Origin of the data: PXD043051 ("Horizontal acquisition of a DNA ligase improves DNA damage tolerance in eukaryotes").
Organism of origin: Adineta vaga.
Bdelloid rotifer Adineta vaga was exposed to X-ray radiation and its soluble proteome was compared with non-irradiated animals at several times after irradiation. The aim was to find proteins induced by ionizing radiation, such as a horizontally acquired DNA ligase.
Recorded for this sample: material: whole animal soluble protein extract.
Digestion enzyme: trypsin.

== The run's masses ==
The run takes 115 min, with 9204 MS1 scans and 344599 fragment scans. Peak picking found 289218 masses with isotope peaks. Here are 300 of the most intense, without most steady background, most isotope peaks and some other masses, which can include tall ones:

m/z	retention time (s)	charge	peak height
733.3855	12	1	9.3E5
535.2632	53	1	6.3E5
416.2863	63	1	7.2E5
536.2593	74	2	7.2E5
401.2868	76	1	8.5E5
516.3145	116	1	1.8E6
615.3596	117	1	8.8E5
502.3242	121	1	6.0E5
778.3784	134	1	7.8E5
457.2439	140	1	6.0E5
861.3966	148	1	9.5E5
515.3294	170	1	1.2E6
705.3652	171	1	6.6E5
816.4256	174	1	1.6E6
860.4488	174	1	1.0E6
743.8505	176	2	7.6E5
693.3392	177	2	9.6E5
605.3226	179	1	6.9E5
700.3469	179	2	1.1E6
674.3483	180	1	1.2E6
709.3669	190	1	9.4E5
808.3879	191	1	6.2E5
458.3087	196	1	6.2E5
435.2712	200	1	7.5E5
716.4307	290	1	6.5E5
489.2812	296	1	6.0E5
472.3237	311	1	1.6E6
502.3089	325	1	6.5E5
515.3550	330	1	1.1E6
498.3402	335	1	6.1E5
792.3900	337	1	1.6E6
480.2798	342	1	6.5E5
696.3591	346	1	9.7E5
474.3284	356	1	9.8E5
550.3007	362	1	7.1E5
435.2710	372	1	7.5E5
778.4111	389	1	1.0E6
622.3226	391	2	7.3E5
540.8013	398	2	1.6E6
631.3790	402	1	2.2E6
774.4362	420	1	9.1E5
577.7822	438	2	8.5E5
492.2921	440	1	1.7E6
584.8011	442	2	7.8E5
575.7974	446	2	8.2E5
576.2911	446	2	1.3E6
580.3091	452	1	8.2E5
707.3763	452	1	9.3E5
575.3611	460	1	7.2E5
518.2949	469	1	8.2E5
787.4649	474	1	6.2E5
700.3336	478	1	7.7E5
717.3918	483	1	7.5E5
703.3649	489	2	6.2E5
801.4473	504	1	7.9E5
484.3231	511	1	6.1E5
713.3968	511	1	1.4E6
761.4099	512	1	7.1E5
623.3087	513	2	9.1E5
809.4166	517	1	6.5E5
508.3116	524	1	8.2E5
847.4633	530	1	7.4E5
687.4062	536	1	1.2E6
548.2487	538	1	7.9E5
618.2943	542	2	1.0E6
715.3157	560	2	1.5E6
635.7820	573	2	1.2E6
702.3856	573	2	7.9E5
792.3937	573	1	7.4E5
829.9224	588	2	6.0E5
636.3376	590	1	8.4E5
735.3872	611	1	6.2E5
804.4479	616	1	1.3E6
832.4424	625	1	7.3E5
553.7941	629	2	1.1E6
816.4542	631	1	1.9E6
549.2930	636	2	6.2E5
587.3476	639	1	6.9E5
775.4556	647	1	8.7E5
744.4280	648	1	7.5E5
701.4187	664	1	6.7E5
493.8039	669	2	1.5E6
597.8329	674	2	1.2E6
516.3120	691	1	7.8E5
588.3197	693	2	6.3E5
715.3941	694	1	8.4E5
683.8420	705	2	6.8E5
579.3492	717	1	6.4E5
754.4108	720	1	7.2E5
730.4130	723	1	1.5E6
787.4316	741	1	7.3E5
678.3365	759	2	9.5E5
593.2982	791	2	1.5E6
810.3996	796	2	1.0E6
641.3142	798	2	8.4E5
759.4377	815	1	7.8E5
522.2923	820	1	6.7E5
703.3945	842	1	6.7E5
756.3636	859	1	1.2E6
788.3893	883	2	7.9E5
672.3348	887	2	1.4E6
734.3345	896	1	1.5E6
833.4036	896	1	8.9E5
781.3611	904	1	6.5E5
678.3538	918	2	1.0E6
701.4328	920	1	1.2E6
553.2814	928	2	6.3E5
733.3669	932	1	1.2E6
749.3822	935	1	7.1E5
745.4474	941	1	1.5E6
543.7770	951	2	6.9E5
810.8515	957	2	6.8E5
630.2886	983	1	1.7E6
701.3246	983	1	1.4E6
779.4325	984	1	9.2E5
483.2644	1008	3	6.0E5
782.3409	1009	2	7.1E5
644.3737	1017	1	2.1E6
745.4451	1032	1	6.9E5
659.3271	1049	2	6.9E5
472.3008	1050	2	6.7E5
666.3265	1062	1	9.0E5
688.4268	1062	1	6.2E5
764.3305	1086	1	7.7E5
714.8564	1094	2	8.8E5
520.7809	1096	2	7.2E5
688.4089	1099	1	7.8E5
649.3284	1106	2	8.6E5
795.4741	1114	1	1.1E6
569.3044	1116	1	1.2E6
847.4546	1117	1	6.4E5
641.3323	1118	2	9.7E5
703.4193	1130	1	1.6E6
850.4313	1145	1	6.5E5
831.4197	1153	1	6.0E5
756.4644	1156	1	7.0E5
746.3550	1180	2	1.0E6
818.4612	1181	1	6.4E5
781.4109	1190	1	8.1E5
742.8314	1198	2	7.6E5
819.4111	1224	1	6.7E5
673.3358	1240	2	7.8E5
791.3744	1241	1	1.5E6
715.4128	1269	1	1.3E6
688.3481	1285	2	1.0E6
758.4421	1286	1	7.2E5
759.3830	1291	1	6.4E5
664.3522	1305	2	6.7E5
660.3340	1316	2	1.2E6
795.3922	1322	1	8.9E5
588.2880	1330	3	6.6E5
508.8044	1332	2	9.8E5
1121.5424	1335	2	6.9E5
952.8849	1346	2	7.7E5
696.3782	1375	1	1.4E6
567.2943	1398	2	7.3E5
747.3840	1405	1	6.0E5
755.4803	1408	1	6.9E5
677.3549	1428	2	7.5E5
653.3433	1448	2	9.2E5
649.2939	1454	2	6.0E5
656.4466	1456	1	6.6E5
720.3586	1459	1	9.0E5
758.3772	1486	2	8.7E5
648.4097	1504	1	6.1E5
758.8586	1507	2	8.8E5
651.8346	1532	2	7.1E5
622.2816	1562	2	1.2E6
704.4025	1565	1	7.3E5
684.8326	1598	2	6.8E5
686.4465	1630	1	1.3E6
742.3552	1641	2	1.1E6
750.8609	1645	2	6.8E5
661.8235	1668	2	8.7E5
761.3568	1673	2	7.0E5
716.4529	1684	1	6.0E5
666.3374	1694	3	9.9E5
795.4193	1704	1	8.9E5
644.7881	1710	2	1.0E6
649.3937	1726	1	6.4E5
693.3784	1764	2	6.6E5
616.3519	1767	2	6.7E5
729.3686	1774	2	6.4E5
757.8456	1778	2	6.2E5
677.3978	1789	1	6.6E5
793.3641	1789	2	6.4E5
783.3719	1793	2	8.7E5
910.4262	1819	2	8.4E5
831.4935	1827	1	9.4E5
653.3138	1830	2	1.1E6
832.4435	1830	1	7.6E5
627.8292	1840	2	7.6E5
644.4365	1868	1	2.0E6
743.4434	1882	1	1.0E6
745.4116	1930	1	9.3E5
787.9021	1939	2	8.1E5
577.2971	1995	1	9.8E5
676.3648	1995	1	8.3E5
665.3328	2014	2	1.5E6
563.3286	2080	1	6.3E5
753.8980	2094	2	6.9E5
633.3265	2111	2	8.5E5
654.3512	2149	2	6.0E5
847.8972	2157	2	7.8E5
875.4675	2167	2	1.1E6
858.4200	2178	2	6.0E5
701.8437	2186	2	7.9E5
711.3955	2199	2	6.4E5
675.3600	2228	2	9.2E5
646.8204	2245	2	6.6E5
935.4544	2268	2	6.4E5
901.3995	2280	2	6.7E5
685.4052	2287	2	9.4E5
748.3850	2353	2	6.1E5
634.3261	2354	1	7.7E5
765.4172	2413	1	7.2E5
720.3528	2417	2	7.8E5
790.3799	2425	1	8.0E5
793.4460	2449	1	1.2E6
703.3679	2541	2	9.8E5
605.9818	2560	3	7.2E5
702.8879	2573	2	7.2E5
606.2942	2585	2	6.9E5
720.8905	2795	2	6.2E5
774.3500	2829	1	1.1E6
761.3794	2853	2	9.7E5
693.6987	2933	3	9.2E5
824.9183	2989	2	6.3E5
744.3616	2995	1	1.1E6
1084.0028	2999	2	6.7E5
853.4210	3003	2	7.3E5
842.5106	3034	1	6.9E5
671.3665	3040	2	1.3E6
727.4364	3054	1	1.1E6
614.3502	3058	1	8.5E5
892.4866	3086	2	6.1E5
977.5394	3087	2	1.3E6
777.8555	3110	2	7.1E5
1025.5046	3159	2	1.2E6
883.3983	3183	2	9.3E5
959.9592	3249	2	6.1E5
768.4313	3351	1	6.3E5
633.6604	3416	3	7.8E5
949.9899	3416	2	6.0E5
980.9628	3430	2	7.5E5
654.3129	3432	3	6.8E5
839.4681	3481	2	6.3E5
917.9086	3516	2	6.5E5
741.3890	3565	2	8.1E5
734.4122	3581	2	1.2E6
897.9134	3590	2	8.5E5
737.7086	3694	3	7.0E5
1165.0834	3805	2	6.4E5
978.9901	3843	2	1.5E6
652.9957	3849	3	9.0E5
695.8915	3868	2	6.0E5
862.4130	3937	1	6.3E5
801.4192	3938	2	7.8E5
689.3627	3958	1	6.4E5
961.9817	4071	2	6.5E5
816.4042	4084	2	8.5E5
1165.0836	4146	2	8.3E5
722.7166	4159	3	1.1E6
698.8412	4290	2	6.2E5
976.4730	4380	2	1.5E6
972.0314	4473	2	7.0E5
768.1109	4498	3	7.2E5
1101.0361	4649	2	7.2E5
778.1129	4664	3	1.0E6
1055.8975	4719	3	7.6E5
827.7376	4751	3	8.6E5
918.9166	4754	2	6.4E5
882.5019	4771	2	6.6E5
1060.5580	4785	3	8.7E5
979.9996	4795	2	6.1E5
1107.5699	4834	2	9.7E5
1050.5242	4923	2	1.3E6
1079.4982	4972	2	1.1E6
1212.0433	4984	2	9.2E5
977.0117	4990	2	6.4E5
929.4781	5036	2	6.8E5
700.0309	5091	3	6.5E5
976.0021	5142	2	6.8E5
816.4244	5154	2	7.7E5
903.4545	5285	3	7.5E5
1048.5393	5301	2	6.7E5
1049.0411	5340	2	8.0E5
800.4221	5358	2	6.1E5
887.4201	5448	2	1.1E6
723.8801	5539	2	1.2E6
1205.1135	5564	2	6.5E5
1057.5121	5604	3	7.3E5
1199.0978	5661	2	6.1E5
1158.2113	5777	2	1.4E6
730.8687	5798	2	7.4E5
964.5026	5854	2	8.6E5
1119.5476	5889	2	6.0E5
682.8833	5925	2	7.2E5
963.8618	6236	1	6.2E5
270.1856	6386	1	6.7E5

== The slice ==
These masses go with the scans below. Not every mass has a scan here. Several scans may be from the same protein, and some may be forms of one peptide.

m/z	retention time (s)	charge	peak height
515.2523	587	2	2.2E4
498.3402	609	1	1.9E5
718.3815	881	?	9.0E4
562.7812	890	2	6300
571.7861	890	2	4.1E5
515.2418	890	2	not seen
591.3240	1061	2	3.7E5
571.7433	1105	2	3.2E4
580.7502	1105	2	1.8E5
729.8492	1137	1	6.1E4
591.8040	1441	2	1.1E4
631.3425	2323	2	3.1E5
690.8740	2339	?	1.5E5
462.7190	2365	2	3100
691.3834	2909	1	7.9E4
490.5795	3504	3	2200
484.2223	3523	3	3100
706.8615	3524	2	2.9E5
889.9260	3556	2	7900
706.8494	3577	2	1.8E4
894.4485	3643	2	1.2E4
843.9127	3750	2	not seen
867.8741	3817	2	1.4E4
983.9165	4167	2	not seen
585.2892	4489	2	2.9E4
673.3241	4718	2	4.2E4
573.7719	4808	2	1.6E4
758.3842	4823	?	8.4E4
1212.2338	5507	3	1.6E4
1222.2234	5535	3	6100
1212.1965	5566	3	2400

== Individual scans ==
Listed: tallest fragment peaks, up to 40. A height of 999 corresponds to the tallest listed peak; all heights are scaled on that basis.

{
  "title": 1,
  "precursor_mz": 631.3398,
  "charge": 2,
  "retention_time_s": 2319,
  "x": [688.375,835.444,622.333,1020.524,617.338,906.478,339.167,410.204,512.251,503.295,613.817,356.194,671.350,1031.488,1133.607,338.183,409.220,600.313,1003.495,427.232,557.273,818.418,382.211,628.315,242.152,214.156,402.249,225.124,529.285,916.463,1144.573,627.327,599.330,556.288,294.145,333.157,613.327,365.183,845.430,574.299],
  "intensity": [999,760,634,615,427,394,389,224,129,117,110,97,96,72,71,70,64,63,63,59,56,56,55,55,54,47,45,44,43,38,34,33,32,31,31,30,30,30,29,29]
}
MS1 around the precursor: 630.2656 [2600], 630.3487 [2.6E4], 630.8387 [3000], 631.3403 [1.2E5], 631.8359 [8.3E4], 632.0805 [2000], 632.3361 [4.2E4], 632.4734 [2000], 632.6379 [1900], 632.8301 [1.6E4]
Ranking:
  QLNAFANTNIR (50%)
  QLNAFANTNLR (50%)
From: Alpha-mannosidase (XAT740_LOCUS2479, A0A813RXB4, Adineta ricciae)
Ion assignments under the best match:
402.249  y3
503.295  y4
617.338  y5
688.375  y6
835.444  y7
906.478  y8
1020.524  y9
1133.607  y10
242.152  b2
356.194  b3
427.232  b4
574.299  b5
599.330  y5-H2O
600.313  y5-NH3
671.350  y6-NH3
818.418  y7-NH3
1003.495  y9-NH3
225.124  b2-NH3
338.183  b3-H2O
339.167  b3-NH3
409.220  b4-H2O
410.204  b4-NH3
556.288  b5-H2O
557.273  b5-NH3
627.327  b6-H2O
628.315  b6-NH3
214.156  a2
622.333  precursor-H2O++
333.157  int(NAF)

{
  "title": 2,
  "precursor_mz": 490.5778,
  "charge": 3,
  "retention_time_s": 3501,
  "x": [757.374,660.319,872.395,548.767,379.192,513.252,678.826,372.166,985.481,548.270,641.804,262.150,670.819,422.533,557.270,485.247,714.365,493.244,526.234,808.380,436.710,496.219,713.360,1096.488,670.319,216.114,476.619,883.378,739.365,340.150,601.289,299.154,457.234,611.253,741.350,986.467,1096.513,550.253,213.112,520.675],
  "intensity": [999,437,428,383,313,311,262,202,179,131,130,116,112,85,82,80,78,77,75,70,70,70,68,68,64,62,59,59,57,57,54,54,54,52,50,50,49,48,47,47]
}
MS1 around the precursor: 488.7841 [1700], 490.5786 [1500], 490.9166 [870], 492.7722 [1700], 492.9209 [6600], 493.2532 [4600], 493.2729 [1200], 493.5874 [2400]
Ranking:
  LGWQIDPFGH[Carbamidomethyl]SR (35%)
  IGWQIDPFGH[Carbamidomethyl]SR (35%)
From: Alpha-mannosidase (XAT740_LOCUS2479, A0A813RXB4, Adineta ricciae), if the peptide is right
Ion assignments under the best match:
262.150  y2
513.252  y4
660.319  y5
757.374  y6
379.192  y6++
872.395  y7
436.710  y7++
985.481  y8
493.244  y8++
557.270  y9++
678.826  y11++
485.247  b4
713.360  b6
496.219  y4-NH3
739.365  y6-H2O
1096.513  y9-NH3
548.270  y9-H2O++
548.767  y9-NH3++
641.804  y10-NH3++
670.319  y11-NH3++
372.166  int(GWQ)

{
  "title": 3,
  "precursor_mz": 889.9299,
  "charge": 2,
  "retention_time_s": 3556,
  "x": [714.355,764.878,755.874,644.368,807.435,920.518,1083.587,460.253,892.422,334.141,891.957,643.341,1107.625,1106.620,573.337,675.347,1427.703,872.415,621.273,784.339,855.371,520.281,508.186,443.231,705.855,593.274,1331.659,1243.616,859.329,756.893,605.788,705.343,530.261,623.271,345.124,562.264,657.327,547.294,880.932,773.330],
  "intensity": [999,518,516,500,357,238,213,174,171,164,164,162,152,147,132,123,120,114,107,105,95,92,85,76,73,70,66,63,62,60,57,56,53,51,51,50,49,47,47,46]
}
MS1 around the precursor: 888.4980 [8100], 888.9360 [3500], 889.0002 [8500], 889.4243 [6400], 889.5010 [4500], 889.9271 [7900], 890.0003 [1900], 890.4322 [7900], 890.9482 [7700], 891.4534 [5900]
Ranking:
  YSTPSC[Carbamidomethyl]YLYALNQAK (99%)
From: Alpha-mannosidase (XAT740_LOCUS2479, A0A813RXB4, Adineta ricciae)
Ion assignments:
460.253  y4
573.337  y5
644.368  y6
807.435  y7
920.518  y8
1083.587  y9
1243.616  y10
1427.703  y12
714.355  y12++
764.878  y13++
859.329  b7
443.231  y4-NH3
705.343  y12-H2O++
755.874  y13-H2O++
334.141  b3-H2O
880.932  precursor-H2O++
345.124  int(PSC[Carbamidomethyl])
508.186  int(PSC[Carbamidomethyl]Y)
621.273  int(PSC[Carbamidomethyl]YL)
784.339  int(PSC[Carbamidomethyl]YLY)

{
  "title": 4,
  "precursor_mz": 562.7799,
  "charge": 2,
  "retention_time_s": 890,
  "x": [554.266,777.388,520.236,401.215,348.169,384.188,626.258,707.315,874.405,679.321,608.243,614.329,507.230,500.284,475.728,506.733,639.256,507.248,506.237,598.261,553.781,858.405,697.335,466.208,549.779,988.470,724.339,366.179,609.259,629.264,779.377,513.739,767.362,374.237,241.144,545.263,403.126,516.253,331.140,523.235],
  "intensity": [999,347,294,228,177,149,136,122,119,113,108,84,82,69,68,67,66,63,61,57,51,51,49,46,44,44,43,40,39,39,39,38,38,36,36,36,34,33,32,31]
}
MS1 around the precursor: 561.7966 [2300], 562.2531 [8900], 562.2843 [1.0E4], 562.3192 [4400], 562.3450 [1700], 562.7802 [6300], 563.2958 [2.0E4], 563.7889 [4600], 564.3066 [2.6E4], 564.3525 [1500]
Ranking:
  LHD[Dehydrated]YNVPER (90%)
From: Alpha-mannosidase (XAT740_LOCUS2479, A0A813RXB4, Adineta ricciae)
Ion assignments:
401.215  y3
500.284  y4
614.329  y5
777.388  y6
874.405  y7
506.237  y8++
348.169  b3
724.339  b6
475.728  b8++
384.188  y3-NH3
608.243  b5-NH3
707.315  b6-NH3
553.781  precursor-H2O++
554.266  precursor-NH3++

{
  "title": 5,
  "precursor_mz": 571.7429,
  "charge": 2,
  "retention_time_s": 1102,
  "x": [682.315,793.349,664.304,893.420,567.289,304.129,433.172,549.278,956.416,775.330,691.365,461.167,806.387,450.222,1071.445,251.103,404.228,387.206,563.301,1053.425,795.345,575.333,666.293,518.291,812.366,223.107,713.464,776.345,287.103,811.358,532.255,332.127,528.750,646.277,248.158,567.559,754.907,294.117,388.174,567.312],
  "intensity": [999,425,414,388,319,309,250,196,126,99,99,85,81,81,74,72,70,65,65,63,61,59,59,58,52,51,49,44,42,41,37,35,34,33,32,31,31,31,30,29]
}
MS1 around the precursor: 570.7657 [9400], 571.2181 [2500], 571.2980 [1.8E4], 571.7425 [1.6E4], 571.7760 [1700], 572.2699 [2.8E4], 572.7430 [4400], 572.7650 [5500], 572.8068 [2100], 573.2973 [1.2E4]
Ranking:
  ADYE[Dehydrated]DYQTR (65%)
  ADYED[Dehydrated]YQTR (20%)
From: Alpha-mannosidase (XAT740_LOCUS2479, A0A813RXB4, Adineta ricciae)
Ion assignments under the best match:
404.228  y3
567.289  y4
682.315  y5
793.349  y6
956.416  y7
1071.445  y8
461.167  b4
549.278  y4-H2O
664.304  y5-H2O
775.330  y6-H2O
388.174  y6-H2O++
1053.425  y8-H2O
332.127  b3-H2O
433.172  a4

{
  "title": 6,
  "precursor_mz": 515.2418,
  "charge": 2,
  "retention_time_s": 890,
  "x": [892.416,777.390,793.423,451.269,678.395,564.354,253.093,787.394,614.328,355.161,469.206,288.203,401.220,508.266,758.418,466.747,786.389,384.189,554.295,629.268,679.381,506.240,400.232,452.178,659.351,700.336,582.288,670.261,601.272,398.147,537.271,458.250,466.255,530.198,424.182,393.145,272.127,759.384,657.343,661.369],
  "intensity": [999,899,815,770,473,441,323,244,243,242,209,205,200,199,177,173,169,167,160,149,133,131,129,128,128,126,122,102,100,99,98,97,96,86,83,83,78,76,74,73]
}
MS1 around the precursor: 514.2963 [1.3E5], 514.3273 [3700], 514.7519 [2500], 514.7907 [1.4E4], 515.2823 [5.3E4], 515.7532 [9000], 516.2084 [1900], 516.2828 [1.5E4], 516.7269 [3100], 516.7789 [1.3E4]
Against scan 4, the neutral mass is about 95.08 Da lighter. Shared peaks include scan 4's y5 and y6. Shifted by that mass: that scan's b3 to 253.093 (b2 here), b6 to 629.268 (b5 here).
Ranking:
  HDYNVPER (99%)
From: Alpha-mannosidase (XAT740_LOCUS2479, A0A813RXB4, Adineta ricciae)
Ion assignments:
614.328  y5
777.390  y6
892.416  y7
253.093  b2
530.198  b4
629.268  b5
384.189  y3-NH3
759.384  y6-H2O
398.147  b3-H2O
601.272  a5
506.240  precursor-H2O++

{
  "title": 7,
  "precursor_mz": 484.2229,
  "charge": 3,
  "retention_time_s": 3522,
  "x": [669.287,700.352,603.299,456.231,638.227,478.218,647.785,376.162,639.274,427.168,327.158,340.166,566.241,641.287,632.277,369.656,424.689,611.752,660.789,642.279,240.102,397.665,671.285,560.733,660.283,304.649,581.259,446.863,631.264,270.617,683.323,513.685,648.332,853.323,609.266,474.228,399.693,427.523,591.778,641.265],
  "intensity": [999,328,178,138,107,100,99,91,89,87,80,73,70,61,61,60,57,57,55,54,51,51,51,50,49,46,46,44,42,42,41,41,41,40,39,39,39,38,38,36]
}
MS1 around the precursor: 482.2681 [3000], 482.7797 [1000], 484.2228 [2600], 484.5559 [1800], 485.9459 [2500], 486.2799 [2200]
Ranking:
  LGWQIDPFGHSR with a calcium ion in place of two protons (+37.947 Da); the site is not settled (20%)
  IGWQIDPFGHSR and a calcium ion in place of two protons (+37.947 Da), position not fixed by the fragments (20%)
From: Alpha-mannosidase (XAT740_LOCUS2479, A0A813RXB4, Adineta ricciae), if the peptide is right
Ion assignments under the best match:
456.231  y4
603.299  y5
700.352  y6
853.323  y7
427.168  y7++
427.523  y10+++
669.287  y11++
683.323  y6-NH3
660.283  y11-H2O++
478.218  precursor-H2O+++
660.789  y11-H2O++ M+1

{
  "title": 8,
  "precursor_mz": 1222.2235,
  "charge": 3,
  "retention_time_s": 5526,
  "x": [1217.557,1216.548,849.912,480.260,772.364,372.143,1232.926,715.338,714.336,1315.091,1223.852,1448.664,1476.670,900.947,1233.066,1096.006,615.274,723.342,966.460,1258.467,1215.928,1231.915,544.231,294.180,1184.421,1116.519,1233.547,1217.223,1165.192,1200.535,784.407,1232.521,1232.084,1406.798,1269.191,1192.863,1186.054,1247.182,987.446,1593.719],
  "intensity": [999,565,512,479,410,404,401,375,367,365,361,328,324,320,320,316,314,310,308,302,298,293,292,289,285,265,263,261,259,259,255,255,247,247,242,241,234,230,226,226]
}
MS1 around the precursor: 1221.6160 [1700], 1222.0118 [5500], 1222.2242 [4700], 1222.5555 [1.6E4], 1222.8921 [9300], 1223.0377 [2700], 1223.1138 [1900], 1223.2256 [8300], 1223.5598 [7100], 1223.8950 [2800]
Ranking:
  AAQNE[Methyl]AVGFATNHIIM[Oxidation]TMGSDFQYENANEWFK (15%)
  AAQNE[Methyl]AVGFATNH[Oxidation]IIMTMGSDFQYENANEWFK (5%)
  AAQNEAVGFATNHIIM[Oxidation]TMGSD[Methyl]FQYENANEWFK (5%)
From: Alpha-mannosidase (XAT740_LOCUS2479, A0A813RXB4, Adineta ricciae), if the peptide is right
Ion assignments under the best match:
294.180  y2
480.260  y3
723.342  y5
1200.535  y9
849.912  b16++
1233.066  b23++
1216.548  precursor-NH3+++

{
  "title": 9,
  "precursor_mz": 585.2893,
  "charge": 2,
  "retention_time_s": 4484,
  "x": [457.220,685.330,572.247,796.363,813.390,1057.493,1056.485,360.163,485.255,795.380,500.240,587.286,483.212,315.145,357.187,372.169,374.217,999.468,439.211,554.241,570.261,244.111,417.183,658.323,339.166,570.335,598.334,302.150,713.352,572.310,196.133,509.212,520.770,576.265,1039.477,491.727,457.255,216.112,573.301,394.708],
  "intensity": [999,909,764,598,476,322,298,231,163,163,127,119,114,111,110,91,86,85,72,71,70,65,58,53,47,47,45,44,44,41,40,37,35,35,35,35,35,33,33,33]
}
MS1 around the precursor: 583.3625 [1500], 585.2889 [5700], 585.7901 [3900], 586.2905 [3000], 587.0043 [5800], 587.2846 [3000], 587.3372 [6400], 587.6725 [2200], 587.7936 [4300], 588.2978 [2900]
Ranking:
  LGWQIDPFGH (50%)
  IGWQIDPFGH (50%)
From: Alpha-mannosidase (XAT740_LOCUS2479, A0A813RXB4, Adineta ricciae)
Ion assignments under the best match:
360.163  y3
457.220  y4
572.247  y5
685.330  y6
813.390  y7
999.468  y8
500.240  y8++
1056.485  y9
357.187  b3
485.255  b4
598.334  b5
713.352  b6
439.211  y4-H2O
554.241  y5-H2O
795.380  y7-H2O
796.363  y7-NH3
491.727  y8-NH3++
1039.477  y9-NH3
457.255  a4
570.335  a5
302.150  int(PFG)
315.145  int(WQ)
372.169  int(GWQ)
1057.493  y9 M+1

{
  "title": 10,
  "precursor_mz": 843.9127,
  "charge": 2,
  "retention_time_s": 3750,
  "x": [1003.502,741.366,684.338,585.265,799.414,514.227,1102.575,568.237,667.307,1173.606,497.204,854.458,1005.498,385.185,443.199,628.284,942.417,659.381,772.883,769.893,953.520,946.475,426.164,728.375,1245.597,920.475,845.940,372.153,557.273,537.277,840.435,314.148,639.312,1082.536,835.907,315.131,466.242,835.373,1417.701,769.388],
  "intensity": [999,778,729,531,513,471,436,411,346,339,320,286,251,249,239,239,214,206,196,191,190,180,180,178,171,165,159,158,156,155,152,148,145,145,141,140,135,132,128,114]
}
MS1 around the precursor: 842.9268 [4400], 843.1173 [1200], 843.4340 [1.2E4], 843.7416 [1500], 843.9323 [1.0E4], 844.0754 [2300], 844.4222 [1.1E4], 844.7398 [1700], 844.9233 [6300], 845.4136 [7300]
Ranking:
  AAQNEAVGFATNHIIM (99%)
From: Alpha-mannosidase (XAT740_LOCUS2479, A0A813RXB4, Adineta ricciae)
Ion assignments:
728.375  y6
799.414  y7
946.475  y8
1003.502  y9
1102.575  y10
1173.606  y11
772.883  y14++
385.185  b4
514.227  b5
585.265  b6
684.338  b7
741.366  b8
769.388  b15++
497.204  b5-NH3
568.237  b6-NH3
667.307  b7-NH3
942.417  b10-NH3
314.148  int(AQN)
315.131  int(NEA)
372.153  int(QNE)
466.242  int(TNHI)
769.893  b15++ M+1

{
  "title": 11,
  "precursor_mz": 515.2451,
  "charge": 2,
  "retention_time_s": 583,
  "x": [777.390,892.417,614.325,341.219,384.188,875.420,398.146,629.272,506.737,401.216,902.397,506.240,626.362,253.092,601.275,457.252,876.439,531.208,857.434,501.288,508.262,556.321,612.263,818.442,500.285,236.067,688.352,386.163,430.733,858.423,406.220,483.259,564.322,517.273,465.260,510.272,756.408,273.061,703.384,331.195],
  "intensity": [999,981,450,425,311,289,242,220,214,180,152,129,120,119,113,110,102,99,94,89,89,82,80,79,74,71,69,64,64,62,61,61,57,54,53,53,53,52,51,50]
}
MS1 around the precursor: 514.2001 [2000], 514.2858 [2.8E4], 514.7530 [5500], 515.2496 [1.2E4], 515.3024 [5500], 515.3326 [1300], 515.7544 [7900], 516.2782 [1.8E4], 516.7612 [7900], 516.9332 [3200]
Same precursor as scan 6, but 5 min earlier. Recurring here: that scan's b2, b5, y5, y6 and y7.
Ranking:
  HDYNVPER (99%)
From: Alpha-mannosidase (XAT740_LOCUS2479, A0A813RXB4, Adineta ricciae)
Ion assignments:
401.216  y3
500.285  y4
614.325  y5
777.390  y6
892.417  y7
253.092  b2
629.272  b5
384.188  y3-NH3
483.259  y4-NH3
398.146  b3-H2O
601.275  a5
506.240  precursor-H2O++

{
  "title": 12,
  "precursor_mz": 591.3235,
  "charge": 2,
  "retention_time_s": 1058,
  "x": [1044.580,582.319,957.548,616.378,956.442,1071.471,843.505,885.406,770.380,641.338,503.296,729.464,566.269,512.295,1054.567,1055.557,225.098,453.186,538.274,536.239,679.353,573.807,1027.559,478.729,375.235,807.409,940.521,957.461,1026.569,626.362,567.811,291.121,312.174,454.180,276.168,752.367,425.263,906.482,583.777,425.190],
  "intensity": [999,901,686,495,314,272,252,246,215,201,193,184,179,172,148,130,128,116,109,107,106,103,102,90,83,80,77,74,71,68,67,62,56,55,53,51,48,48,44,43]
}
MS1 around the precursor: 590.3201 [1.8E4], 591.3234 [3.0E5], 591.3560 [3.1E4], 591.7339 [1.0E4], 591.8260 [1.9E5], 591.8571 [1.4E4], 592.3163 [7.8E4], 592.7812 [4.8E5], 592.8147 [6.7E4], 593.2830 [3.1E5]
Ranking:
  HSNNILQVTR (99%)
From: Alpha-mannosidase (XAT740_LOCUS2479, A0A813RXB4, Adineta ricciae)
Ion assignments:
276.168  y2
375.235  y3
503.296  y4
616.378  y5
729.464  y6
843.505  y7
957.548  y8
1044.580  y9
225.098  b2
453.186  b4
566.269  b5
679.353  b6
807.409  b7
906.482  b8
940.521  y8-NH3
1026.569  y9-H2O
1027.559  y9-NH3
425.190  a4
538.274  a5
582.319  precursor-H2O++

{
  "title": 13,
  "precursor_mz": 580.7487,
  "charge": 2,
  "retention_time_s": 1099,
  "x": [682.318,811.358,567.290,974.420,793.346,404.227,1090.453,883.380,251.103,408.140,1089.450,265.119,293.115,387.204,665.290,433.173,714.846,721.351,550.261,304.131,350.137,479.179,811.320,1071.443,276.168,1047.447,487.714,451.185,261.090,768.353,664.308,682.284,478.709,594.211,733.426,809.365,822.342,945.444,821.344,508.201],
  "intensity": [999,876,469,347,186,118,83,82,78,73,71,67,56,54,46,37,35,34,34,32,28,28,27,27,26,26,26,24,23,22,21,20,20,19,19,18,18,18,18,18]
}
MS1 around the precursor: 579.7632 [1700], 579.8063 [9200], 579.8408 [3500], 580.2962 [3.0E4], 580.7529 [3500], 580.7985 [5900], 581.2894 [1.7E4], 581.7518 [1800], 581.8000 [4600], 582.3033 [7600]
Ranking:
  ADYEDYQTR (99%)
From: Alpha-mannosidase (XAT740_LOCUS2479, A0A813RXB4, Adineta ricciae)
Ion assignments:
276.168  y2
404.227  y3
567.290  y4
682.318  y5
811.358  y6
974.420  y7
487.714  y7++
1089.450  y8
350.137  b3
479.179  b4
594.211  b5
387.204  y3-NH3
550.261  y4-NH3
664.308  y5-H2O
665.290  y5-NH3
793.346  y6-H2O
478.709  y7-H2O++
1071.443  y8-H2O
451.185  a4
265.119  int(YE-CO)
293.115  int(YE)
408.140  int(DYE)
1090.453  y8 M+1

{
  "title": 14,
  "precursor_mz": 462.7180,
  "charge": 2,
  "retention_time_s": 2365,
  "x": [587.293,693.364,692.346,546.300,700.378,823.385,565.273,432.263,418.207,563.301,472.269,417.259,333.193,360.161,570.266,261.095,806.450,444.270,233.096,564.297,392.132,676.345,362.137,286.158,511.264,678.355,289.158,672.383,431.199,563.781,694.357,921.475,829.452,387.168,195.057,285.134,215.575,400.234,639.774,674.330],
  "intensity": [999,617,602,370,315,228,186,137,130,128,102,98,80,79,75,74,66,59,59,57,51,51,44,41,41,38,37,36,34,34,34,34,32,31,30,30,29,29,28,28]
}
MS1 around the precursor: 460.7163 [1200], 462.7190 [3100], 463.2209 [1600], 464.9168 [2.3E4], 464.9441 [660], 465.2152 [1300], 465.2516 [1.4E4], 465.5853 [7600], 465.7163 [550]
Ranking:
  TMEMVWK (99%)
From: Alpha-mannosidase (XAT740_LOCUS2479, A0A813RXB4, Adineta ricciae)
Ion assignments:
333.193  y2
432.263  y3
563.301  y4
692.346  y5
823.385  y6
233.096  b2
362.137  b3
674.330  y5-H2O
360.161  int(EMV)
392.132  int(MEM)

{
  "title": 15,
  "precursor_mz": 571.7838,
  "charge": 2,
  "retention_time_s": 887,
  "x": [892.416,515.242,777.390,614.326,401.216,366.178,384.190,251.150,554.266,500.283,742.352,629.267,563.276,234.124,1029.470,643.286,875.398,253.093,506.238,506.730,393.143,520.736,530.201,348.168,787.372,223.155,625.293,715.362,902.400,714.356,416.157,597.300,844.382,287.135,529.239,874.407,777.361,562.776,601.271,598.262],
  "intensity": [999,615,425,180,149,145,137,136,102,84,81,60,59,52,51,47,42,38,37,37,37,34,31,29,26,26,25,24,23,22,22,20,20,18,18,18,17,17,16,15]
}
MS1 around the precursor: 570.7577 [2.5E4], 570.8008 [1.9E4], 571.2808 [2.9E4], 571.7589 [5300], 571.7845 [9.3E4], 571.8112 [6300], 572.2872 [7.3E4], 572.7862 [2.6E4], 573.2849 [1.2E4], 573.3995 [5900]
Compared with scan 4, the neutral mass is about 18.01 Da heavier. The peaks in common include scan 4's y3, y4, y5 and y6. Moved by the same mass, divided by the ion's charge: that scan's b3 to 366.178, b6 to 742.352, y7 to 892.416, y8++ to 515.242.
Ranking:
  LHDYNVPER (99%)
From: Alpha-mannosidase (XAT740_LOCUS2479, A0A813RXB4, Adineta ricciae)
Ion assignments:
401.216  y3
500.283  y4
614.326  y5
777.390  y6
892.416  y7
1029.470  y8
515.242  y8++
251.150  b2
366.178  b3
529.239  b4
643.286  b5
742.352  b6
287.135  y2-NH3
384.190  y3-NH3
597.300  y5-NH3
874.407  y7-H2O
875.398  y7-NH3
506.238  y8-H2O++
506.730  y8-NH3++
348.168  b3-H2O
223.155  a2
714.356  a6
562.776  precursor-H2O++
563.276  precursor-NH3++
253.093  int(HD)
393.143  int(DYN)
416.157  int(HDY)
530.201  int(HDYN)

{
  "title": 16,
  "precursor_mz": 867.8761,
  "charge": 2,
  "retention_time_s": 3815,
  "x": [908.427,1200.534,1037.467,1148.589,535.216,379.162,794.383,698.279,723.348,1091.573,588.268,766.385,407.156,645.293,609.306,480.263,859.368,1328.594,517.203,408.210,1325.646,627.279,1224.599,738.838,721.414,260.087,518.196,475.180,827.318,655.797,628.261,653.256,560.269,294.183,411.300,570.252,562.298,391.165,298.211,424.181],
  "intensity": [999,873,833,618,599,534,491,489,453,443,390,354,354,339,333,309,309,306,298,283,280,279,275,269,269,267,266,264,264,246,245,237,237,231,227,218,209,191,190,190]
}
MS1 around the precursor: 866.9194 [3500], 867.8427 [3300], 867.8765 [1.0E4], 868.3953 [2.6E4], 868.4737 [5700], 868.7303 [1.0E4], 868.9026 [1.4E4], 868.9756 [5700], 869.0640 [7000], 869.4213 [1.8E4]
Ranking:
  GSDFQYENANEWFK (99%)
From: Alpha-mannosidase (XAT740_LOCUS2479, A0A813RXB4, Adineta ricciae)
Ion assignments:
294.183  y2
480.263  y3
609.306  y4
723.348  y5
794.383  y6
908.427  y7
1037.467  y8
1200.534  y9
1328.594  y10
260.087  b3
407.156  b4
535.216  b5
698.279  b6
827.318  b7
655.797  y10-H2O++
517.203  b5-H2O
518.196  b5-NH3
379.162  a4
859.368  precursor-NH3++
391.165  int(DFQ)

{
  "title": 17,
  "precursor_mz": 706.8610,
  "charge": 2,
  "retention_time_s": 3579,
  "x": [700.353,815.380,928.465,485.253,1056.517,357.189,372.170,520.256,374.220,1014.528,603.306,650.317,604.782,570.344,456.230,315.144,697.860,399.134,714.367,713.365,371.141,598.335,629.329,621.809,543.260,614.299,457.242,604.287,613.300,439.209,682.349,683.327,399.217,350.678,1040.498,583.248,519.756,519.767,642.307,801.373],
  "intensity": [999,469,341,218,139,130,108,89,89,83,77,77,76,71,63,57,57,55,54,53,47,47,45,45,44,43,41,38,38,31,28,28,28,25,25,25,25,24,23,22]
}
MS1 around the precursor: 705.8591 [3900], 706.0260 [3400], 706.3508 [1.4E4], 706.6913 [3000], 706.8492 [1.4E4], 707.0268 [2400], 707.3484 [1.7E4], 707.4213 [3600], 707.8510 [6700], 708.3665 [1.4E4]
Ranking:
  LGWQIDPFGHSR (50%)
  IGWQIDPFGHSR (50%)
From: Alpha-mannosidase (XAT740_LOCUS2479, A0A813RXB4, Adineta ricciae)
Ion assignments under the best match:
399.217  y3
456.230  y4
603.306  y5
700.353  y6
350.678  y6++
815.380  y7
928.465  y8
1056.517  y9
621.809  y10++
650.317  y11++
357.189  b3
485.253  b4
598.335  b5
713.365  b6
439.209  y4-NH3
682.349  y6-H2O
683.327  y6-NH3
519.756  y9-H2O++
520.256  y9-NH3++
613.300  y10-NH3++
570.344  a5
697.860  precursor-H2O++
315.144  int(WQ)
372.170  int(GWQ)
543.260  int(WQID)

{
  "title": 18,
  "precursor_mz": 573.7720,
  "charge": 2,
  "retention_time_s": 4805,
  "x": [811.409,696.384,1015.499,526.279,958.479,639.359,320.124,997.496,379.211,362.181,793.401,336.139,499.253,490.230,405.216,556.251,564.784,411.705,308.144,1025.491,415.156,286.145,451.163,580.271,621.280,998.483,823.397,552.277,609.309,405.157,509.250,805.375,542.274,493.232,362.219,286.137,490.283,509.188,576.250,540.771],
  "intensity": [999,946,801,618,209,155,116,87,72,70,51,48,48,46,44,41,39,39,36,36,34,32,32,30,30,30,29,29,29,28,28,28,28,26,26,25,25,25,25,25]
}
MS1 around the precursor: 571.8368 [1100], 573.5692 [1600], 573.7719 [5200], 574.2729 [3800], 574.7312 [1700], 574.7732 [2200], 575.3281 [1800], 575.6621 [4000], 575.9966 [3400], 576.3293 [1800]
Ranking:
  MGFDGLFFGR (99%)
From: Alpha-mannosidase (XAT740_LOCUS2479, A0A813RXB4, Adineta ricciae)
Ion assignments:
379.211  y3
526.279  y4
639.359  y5
696.384  y6
811.409  y7
958.479  y8
1015.499  y9
336.139  b3
451.163  b4
621.280  b6
362.181  y3-NH3
509.250  y4-NH3
793.401  y7-H2O
997.496  y9-H2O
998.483  y9-NH3
499.253  y9-H2O++
308.144  a3
320.124  int(GFD)

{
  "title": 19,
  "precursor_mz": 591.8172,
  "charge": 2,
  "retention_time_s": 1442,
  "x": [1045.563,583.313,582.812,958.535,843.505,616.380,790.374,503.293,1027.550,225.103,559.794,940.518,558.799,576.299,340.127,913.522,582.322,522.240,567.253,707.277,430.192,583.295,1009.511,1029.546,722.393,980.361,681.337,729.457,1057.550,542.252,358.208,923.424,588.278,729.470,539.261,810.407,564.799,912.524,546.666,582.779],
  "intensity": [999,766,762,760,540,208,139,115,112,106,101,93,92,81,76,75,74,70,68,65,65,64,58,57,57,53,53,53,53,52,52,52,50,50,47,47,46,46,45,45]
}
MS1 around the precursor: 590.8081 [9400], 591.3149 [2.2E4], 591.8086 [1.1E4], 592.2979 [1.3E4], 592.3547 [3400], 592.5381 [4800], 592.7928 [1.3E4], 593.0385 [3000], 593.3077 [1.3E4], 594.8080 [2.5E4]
Against scan 12, this peptide measures about 0.99 Da heavier. Recurring here: that scan's y4, y5, y6 and y7. Shifted by that mass: scan 12's b5 to 567.253, y8 to 958.535, y9 to 1045.563.
Ranking:
  HSN[Deamidated]NILQVTR (99%)
From: Alpha-mannosidase (XAT740_LOCUS2479, A0A813RXB4, Adineta ricciae)
Ion assignments:
503.293  y4
616.380  y5
729.457  y6
843.505  y7
958.535  y8
1045.563  y9
340.127  b3
567.253  b5
358.208  y3-NH3
940.518  y8-H2O
1027.550  y9-H2O
790.374  b7-H2O
539.261  a5
582.812  precursor-H2O++
583.295  precursor-NH3++
430.192  int(SN[Deamidated]NI)
583.313  precursor-H2O++ M+1

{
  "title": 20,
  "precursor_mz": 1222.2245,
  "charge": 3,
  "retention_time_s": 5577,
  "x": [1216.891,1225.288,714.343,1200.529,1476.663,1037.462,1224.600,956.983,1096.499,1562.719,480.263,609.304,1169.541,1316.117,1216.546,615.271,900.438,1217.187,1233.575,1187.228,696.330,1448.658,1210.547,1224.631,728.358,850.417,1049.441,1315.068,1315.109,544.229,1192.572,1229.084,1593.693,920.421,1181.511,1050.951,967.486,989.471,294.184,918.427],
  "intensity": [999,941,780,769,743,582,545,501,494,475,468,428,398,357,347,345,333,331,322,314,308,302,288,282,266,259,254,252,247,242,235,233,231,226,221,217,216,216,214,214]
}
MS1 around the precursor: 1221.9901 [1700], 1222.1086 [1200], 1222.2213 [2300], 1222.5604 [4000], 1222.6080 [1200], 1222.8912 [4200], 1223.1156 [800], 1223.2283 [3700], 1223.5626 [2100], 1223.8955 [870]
Ranking:
  AAQNE[Methyl]AVGFATNHIIM[Oxidation]TMGSDFQYENANEWFK (20%)
  AAQNE[Methyl]AVGFATNH[Oxidation]IIMTMGSDFQYENANEWFK (5%)
From: Alpha-mannosidase (XAT740_LOCUS2479, A0A813RXB4, Adineta ricciae), if the peptide is right
Ion assignments under the best match:
294.184  y2
480.263  y3
609.304  y4
1037.462  y8
1200.529  y9
900.438  b17++
1216.546  precursor-NH3+++
1216.891  precursor-NH3+++ M+1

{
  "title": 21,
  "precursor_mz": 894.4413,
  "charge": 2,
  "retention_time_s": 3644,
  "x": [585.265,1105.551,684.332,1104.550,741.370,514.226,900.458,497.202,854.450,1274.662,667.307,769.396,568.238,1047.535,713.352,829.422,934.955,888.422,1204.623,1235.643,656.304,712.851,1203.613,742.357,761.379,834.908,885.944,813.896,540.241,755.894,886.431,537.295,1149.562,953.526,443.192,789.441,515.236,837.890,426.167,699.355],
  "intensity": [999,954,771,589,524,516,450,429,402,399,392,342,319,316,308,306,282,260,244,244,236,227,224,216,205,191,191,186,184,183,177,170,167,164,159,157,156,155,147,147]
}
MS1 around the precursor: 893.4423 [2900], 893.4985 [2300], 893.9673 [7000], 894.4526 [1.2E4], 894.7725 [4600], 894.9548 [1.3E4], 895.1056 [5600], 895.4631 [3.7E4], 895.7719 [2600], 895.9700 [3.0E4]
Relative to scan 10, this peptide measures about 101.06 Da heavier. The peaks in common include scan 10's b5, b6, b7 and b15++. Shifted by that mass: scan 10's y6 to 829.422 (y7 here), y7 to 900.458 (y8 here), y8 to 1047.535 (y9 here), y9 to 1104.550 (y10 here), y10 to 1203.613 (y11 here).
Ranking:
  AAQNEAVGFATNHIIMT (99%)
From: Alpha-mannosidase (XAT740_LOCUS2479, A0A813RXB4, Adineta ricciae)
Ion assignments:
829.422  y7
900.458  y8
1047.535  y9
1104.550  y10
1203.613  y11
1274.662  y12
514.226  b5
585.265  b6
684.332  b7
888.422  b9
656.304  b13++
712.851  b14++
769.396  b15++
834.908  b16++
497.202  b5-NH3
568.238  b6-NH3
667.307  b7-NH3
885.944  precursor-NH3++
443.192  int(AQNE)
713.352  b14++ M+1
1204.623  y11 M+1

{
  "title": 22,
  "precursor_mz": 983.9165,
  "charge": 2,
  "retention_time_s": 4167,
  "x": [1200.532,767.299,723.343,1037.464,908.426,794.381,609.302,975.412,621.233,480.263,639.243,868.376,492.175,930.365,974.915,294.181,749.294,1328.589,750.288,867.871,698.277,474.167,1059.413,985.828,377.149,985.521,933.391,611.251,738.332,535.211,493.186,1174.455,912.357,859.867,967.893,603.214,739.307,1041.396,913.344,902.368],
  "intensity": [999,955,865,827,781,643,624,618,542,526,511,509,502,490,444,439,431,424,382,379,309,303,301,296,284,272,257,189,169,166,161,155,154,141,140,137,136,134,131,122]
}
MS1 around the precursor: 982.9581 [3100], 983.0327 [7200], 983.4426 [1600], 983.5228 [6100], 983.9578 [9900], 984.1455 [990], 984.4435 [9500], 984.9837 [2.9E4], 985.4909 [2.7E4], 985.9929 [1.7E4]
Against scan 16, this peptide measures about 232.08 Da heavier. The peaks in common include that scan's y3, y4, y5, y6, y7, y8, y9 and y10. Moved by the same mass: scan 16's b3 to 492.175 (b5 here), b4 to 639.243 (b6 here), b5 to 767.299 (b7 here), b6 to 930.365 (b8 here), b7 to 1059.413 (b9 here).
Ranking:
  TMGSDFQYENANEWFK (99%)
From: Alpha-mannosidase (XAT740_LOCUS2479, A0A813RXB4, Adineta ricciae)
Ion assignments:
294.181  y2
480.263  y3
609.302  y4
723.343  y5
794.381  y6
908.426  y7
1037.464  y8
1200.532  y9
1328.589  y10
738.332  y11++
867.871  y14++
933.391  y15++
377.149  b4
492.175  b5
639.243  b6
767.299  b7
930.365  b8
1059.413  b9
474.167  b5-H2O
621.233  b6-H2O
749.294  b7-H2O
912.357  b8-H2O
913.344  b8-NH3
1041.396  b9-H2O
611.251  a6
739.307  a7
902.368  a8
974.915  precursor-H2O++
535.211  int(QYEN)
868.376  y14++ M+1
975.412  precursor-H2O++ M+1

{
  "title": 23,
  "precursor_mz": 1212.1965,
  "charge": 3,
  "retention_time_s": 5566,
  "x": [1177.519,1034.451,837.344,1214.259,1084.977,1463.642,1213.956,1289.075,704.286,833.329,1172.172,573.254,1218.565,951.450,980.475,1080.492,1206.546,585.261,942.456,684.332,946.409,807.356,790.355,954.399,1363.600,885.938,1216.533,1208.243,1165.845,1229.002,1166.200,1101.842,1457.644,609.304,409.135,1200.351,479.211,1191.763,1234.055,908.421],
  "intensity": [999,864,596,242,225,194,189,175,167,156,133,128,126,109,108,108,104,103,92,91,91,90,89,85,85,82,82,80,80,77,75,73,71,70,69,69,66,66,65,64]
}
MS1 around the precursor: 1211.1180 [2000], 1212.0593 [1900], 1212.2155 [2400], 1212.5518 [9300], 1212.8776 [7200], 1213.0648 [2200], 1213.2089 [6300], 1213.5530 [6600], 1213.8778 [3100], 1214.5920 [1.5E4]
Ranking:
  AAQNEAVGFATNHIIMTMGSDFQYENANEWFK (60%)
From: Alpha-mannosidase (XAT740_LOCUS2479, A0A813RXB4, Adineta ricciae), if the peptide is right
Ion assignments:
609.304  y4
908.421  y7
585.261  b6
684.332  b7
1080.492  b21++
1457.644  y11-H2O
1206.546  precursor-NH3+++

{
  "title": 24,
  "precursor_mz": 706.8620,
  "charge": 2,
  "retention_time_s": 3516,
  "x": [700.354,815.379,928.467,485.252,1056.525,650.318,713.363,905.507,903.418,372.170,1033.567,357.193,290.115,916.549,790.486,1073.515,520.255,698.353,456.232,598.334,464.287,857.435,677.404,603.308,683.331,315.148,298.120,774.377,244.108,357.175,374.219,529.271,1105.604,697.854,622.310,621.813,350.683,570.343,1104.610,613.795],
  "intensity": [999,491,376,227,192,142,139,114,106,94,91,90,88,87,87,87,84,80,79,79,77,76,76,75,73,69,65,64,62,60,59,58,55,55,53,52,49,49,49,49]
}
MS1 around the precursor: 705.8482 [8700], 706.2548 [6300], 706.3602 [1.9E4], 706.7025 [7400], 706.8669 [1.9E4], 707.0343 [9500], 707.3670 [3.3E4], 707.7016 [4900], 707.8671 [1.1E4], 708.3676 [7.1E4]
Ranking:
  LGWQIDPFGHSR (50%)
  IGWQIDPFGHSR (50%)
From: Alpha-mannosidase (XAT740_LOCUS2479, A0A813RXB4, Adineta ricciae)
Ion assignments under the best match:
456.232  y4
603.308  y5
700.354  y6
350.683  y6++
815.379  y7
928.467  y8
1056.525  y9
621.813  y10++
650.318  y11++
357.193  b3
485.252  b4
598.334  b5
713.363  b6
683.331  y6-NH3
520.255  y9-NH3++
570.343  a5
697.854  precursor-H2O++
698.353  precursor-NH3++
244.108  int(GW)
315.148  int(WQ)
357.175  int(QID)
372.170  int(GWQ)
622.310  y10++ M+1
Another precursor seems to contribute: GYSAQDLNVGFIK [z=2] - y4 464.287, y6 677.404, y7 790.486, y8 905.507, y9 1033.567, y10 1104.610

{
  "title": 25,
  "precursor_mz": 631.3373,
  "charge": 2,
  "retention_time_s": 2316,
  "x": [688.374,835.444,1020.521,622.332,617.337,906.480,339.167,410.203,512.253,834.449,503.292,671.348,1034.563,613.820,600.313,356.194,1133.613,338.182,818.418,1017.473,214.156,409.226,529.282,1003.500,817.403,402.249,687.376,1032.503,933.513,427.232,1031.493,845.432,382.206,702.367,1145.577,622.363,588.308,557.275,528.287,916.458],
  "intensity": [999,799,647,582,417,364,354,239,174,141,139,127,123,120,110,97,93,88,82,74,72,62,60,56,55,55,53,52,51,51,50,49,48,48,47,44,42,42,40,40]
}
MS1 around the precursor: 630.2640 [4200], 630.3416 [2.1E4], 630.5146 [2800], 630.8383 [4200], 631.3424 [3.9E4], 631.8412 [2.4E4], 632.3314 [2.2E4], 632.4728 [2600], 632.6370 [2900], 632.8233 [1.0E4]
Ranking:
  QLNAFANTNIR (50%)
  QLNAFANTNLR (50%)
From: Alpha-mannosidase (XAT740_LOCUS2479, A0A813RXB4, Adineta ricciae)
Ion assignments under the best match:
402.249  y3
503.292  y4
617.337  y5
688.374  y6
835.444  y7
906.480  y8
1020.521  y9
1133.613  y10
356.194  b3
427.232  b4
600.313  y5-NH3
671.348  y6-NH3
818.418  y7-NH3
1003.500  y9-NH3
338.182  b3-H2O
339.167  b3-NH3
409.226  b4-H2O
410.203  b4-NH3
557.275  b5-NH3
214.156  a2
622.332  precursor-H2O++

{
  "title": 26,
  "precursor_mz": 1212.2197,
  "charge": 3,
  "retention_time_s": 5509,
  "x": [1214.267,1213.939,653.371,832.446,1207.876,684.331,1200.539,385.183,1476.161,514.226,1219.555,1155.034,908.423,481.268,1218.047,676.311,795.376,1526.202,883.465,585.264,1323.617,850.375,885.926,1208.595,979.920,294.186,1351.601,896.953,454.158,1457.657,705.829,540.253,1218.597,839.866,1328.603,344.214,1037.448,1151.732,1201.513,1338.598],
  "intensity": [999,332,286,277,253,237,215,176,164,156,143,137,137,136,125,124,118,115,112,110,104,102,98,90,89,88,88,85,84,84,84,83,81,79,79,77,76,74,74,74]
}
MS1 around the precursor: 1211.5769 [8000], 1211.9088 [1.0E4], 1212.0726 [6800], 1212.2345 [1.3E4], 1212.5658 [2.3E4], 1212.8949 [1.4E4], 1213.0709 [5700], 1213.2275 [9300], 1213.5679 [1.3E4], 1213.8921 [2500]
Compared with scan 22, the neutral mass is about 1667.82 Da heavier. Recurring here: scan 22's y2, y7, y9 and y10.
Ranking:
  AAQNEAVGFATNHIIMTMGSDFQYENANEWFK (90%)
From: Alpha-mannosidase (XAT740_LOCUS2479, A0A813RXB4, Adineta ricciae)
Ion assignments:
294.186  y2
908.423  y7
1200.539  y9
1328.603  y10
1338.598  y22++
1476.161  y25++
385.183  b4
514.226  b5
585.264  b6
684.331  b7
1218.047  b23++
1457.657  y11-H2O

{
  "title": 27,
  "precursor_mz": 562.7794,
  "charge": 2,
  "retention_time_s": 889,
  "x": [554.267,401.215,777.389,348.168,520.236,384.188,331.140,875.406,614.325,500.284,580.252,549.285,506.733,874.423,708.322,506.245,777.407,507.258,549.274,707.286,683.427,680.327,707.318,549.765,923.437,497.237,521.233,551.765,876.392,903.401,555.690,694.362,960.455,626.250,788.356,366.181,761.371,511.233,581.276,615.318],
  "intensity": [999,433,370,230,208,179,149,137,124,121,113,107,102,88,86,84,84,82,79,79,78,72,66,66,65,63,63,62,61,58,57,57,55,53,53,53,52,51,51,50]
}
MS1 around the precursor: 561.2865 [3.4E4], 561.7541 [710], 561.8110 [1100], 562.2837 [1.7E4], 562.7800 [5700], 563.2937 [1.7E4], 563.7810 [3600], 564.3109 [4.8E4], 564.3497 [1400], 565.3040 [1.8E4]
The same precursor as scan 4 and at about the same time. Recurring here: that scan's b3, y3, y4, y5, y6, y7 and y8++.
Ranking:
  LHD[Dehydrated]YNVPER (85%)
From: Alpha-mannosidase (XAT740_LOCUS2479, A0A813RXB4, Adineta ricciae)
Ion assignments:
401.215  y3
500.284  y4
614.325  y5
777.389  y6
874.423  y7
506.245  y8++
348.168  b3
511.233  b4
384.188  y3-NH3
497.237  y8-H2O++
707.318  b6-NH3
554.267  precursor-NH3++

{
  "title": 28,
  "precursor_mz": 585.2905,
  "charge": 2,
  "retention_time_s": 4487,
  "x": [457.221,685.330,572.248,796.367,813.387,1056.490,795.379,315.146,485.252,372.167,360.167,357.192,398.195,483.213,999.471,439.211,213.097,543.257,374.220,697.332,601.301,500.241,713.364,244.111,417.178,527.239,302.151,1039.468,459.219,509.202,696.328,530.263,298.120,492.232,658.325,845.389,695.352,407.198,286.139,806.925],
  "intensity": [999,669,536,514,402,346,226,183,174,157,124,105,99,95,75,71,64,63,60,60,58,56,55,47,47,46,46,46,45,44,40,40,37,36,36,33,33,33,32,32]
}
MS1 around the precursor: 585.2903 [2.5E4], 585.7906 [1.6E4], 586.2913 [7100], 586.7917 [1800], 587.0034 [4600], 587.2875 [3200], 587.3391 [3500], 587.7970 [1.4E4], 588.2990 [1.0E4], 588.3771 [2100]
Ranking:
  LGWQIDPFGH (50%)
  IGWQIDPFGH (50%)
From: Alpha-mannosidase (XAT740_LOCUS2479, A0A813RXB4, Adineta ricciae)
Ion assignments under the best match:
213.097  y2
360.167  y3
457.221  y4
572.248  y5
685.330  y6
813.387  y7
407.198  y7++
999.471  y8
500.241  y8++
1056.490  y9
357.192  b3
485.252  b4
713.364  b6
439.211  y4-H2O
795.379  y7-H2O
796.367  y7-NH3
398.195  y7-H2O++
1039.468  y9-NH3
695.352  b6-H2O
696.328  b6-NH3
244.111  int(GW)
302.151  int(PFG)
315.146  int(WQ)
372.167  int(GWQ)
417.178  int(DPFG)
543.257  int(WQID)

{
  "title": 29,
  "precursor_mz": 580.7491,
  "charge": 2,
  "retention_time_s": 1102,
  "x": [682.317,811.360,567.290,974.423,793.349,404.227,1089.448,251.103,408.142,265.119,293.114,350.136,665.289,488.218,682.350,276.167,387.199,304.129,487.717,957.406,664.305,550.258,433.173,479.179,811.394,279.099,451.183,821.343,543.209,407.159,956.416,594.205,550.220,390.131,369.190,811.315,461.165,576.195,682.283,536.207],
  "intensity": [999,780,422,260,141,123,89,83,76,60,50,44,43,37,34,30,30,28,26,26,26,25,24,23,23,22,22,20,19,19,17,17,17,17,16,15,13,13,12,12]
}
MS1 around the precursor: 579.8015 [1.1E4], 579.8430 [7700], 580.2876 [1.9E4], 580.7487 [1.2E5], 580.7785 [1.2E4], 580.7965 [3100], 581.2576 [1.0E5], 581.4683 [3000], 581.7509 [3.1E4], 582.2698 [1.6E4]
The same precursor as scan 13 and at about the same time. Recurring here: that scan's y2, y3, y4, y5, y6, y7, y7++ and y8.
Ranking:
  ADYEDYQTR (99%)
From: Alpha-mannosidase (XAT740_LOCUS2479, A0A813RXB4, Adineta ricciae)
Ion assignments:
276.167  y2
404.227  y3
567.290  y4
682.317  y5
811.360  y6
974.423  y7
487.717  y7++
1089.448  y8
350.136  b3
479.179  b4
594.205  b5
387.199  y3-NH3
550.258  y4-NH3
664.305  y5-H2O
665.289  y5-NH3
793.349  y6-H2O
956.416  y7-H2O
957.406  y7-NH3
461.165  b4-H2O
576.195  b5-H2O
451.183  a4
251.103  int(DY-CO)
265.119  int(YE-CO)
279.099  int(DY)
293.114  int(YE)
390.131  int(DYE-H2O)
407.159  int(DYQ)
408.142  int(DYE)

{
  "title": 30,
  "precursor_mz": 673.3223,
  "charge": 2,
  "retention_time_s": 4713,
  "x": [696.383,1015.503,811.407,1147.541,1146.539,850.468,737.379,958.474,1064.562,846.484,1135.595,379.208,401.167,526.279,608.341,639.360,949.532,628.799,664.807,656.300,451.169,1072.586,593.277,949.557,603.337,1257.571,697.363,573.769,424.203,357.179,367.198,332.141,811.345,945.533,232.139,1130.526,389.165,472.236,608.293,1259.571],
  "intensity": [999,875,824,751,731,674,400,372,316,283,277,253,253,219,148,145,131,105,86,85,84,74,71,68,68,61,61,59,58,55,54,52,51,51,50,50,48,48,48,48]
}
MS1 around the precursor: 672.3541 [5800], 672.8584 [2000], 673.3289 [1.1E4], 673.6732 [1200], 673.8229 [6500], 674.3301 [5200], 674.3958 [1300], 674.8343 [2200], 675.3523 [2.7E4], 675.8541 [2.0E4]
Compared with scan 18, this peptide measures about 199.10 Da heavier. The peaks in common include that scan's y3, y4, y5, y6, y7, y8 and y9.
Ranking:
  AQMGFDGLFFGR (99%)
From: Alpha-mannosidase (XAT740_LOCUS2479, A0A813RXB4, Adineta ricciae)
Ion assignments:
232.139  y2
379.208  y3
526.279  y4
639.360  y5
696.383  y6
811.407  y7
958.474  y8
1015.503  y9
1146.539  y10
573.769  y10++
1257.571  y11-NH3
628.799  y11-H2O++
664.807  precursor-NH3++
1147.541  y10 M+1

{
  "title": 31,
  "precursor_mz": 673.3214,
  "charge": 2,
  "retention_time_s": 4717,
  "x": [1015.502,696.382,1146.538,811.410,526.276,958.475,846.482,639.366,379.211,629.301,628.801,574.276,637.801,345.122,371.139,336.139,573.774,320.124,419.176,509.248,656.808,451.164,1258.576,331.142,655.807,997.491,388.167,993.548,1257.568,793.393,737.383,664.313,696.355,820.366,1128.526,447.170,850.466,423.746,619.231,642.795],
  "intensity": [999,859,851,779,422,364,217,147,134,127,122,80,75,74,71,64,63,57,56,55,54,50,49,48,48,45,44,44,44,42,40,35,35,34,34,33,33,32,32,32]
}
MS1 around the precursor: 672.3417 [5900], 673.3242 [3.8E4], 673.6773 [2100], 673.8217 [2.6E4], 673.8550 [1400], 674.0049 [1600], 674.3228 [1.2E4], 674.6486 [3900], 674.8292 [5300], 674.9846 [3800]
The same precursor as scan 30 and at about the same time. Shared peaks include scan 30's y4, y5, y6, y7, y8, y9, y10 and y10++.
Ranking:
  AQMGFDGLFFGR (99%)
From: Alpha-mannosidase (XAT740_LOCUS2479, A0A813RXB4, Adineta ricciae)
Ion assignments:
379.211  y3
526.276  y4
639.366  y5
696.382  y6
811.410  y7
958.475  y8
1015.502  y9
1146.538  y10
573.774  y10++
637.801  y11++
331.142  b3
388.167  b4
820.366  b8
509.248  y4-NH3
793.393  y7-H2O
997.491  y9-H2O
1128.526  y10-H2O
1257.568  y11-NH3
628.801  y11-H2O++
371.139  b4-NH3
664.313  precursor-H2O++
320.124  int(GFD)
336.139  int(MGF)
451.164  int(MGFD)
574.276  y10++ M+1
629.301  y11-H2O++ M+1
1258.576  y11-NH3 M+1

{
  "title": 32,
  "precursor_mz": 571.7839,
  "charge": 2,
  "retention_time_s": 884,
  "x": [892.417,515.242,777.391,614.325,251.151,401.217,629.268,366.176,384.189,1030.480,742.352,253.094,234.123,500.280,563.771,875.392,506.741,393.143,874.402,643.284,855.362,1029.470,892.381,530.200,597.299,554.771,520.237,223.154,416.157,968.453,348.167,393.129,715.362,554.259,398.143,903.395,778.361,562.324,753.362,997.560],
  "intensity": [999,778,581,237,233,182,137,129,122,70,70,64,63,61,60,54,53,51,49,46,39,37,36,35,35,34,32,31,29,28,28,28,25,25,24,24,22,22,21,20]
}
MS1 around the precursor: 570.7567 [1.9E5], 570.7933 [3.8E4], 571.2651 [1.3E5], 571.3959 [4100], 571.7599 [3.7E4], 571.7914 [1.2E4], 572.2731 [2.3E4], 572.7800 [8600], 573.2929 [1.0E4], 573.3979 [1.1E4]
The same precursor as scan 15 and at about the same time. Recurring here: that scan's b6, y3, y4, y5, y6, y7, y8 and y8++.
Ranking:
  LHDYNVPER (99%)
From: Alpha-mannosidase (XAT740_LOCUS2479, A0A813RXB4, Adineta ricciae)
Ion assignments:
401.217  y3
500.280  y4
614.325  y5
777.391  y6
892.417  y7
1029.470  y8
515.242  y8++
251.151  b2
366.176  b3
643.284  b5
742.352  b6
968.453  b8
384.189  y3-NH3
597.299  y5-NH3
874.402  y7-H2O
875.392  y7-NH3
348.167  b3-H2O
223.154  a2
253.094  int(HD)
393.143  int(DYN)
416.157  int(HDY)
530.200  int(HDYN)

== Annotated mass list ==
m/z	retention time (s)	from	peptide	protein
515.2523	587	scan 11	HDYNVPER	Alpha-mannosidase (A0A813RXB4)
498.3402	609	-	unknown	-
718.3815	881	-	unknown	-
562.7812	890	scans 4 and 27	LHD[Dehydrated]YNVPER	Alpha-mannosidase (A0A813RXB4)
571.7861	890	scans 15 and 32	LHDYNVPER	Alpha-mannosidase (A0A813RXB4)
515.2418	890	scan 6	HDYNVPER	Alpha-mannosidase (A0A813RXB4)
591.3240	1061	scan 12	HSNNILQVTR	Alpha-mannosidase (A0A813RXB4)
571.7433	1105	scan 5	ADYE[Dehydrated]DYQTR (site uncertain)	Alpha-mannosidase (A0A813RXB4)
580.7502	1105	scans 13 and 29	ADYEDYQTR	Alpha-mannosidase (A0A813RXB4)
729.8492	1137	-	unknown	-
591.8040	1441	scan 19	HSN[Deamidated]NILQVTR	Alpha-mannosidase (A0A813RXB4)
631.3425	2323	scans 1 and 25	QLNAFANTNIR (I or L uncertain)	Alpha-mannosidase (A0A813RXB4)
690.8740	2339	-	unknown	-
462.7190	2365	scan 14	TMEMVWK	Alpha-mannosidase (A0A813RXB4)
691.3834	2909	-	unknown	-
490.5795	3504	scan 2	LGWQIDPFGH[Carbamidomethyl]SR (only a guess)	Alpha-mannosidase (A0A813RXB4), if the peptide is right
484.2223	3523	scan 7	LGWQIDPFGHSR with a calcium ion in place of two protons (+37.947 Da); the site is not settled (only a guess)	Alpha-mannosidase (A0A813RXB4), if the peptide is right
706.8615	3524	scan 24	LGWQIDPFGHSR (I or L uncertain)	Alpha-mannosidase (A0A813RXB4)
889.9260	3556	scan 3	YSTPSC[Carbamidomethyl]YLYALNQAK	Alpha-mannosidase (A0A813RXB4)
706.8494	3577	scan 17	LGWQIDPFGHSR (I or L uncertain)	Alpha-mannosidase (A0A813RXB4)
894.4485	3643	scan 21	AAQNEAVGFATNHIIMT	Alpha-mannosidase (A0A813RXB4)
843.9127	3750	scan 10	AAQNEAVGFATNHIIM	Alpha-mannosidase (A0A813RXB4)
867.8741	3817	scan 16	GSDFQYENANEWFK	Alpha-mannosidase (A0A813RXB4)
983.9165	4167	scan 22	TMGSDFQYENANEWFK	Alpha-mannosidase (A0A813RXB4)
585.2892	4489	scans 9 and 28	LGWQIDPFGH (I or L uncertain)	Alpha-mannosidase (A0A813RXB4)
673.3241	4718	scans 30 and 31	AQMGFDGLFFGR	Alpha-mannosidase (A0A813RXB4)
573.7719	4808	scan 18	MGFDGLFFGR	Alpha-mannosidase (A0A813RXB4)
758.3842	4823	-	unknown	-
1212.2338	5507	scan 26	AAQNEAVGFATNHIIMTMGSDFQYENANEWFK	Alpha-mannosidase (A0A813RXB4)
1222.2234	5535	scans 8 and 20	AAQNE[Methyl]AVGFATNHIIM[Oxidation]TMGSDFQYENANEWFK (only a guess)	Alpha-mannosidase (A0A813RXB4), if the peptide is right
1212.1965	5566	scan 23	AAQNEAVGFATNHIIMTMGSDFQYENANEWFK (uncertain)	Alpha-mannosidase (A0A813RXB4), if the peptide is right

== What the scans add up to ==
- Scans 1, 3, 4, 5, 6, 9, 10, 11, 12, 13, 14, 15, 16, 17, 18, 19, 21, 22, 24, 25, 26, 27, 28, 29, 30, 31 and 32: 16 peptides of Alpha-mannosidase (XAT740_LOCUS2479, A0A813RXB4, Adineta ricciae). These scans cover residues 169-180, 187-207, 212-218, 261-269, 276-307, 330-344 and 381-401 of its 989 residues. Scans 2, 7, 8, 20 and 23 may belong here too.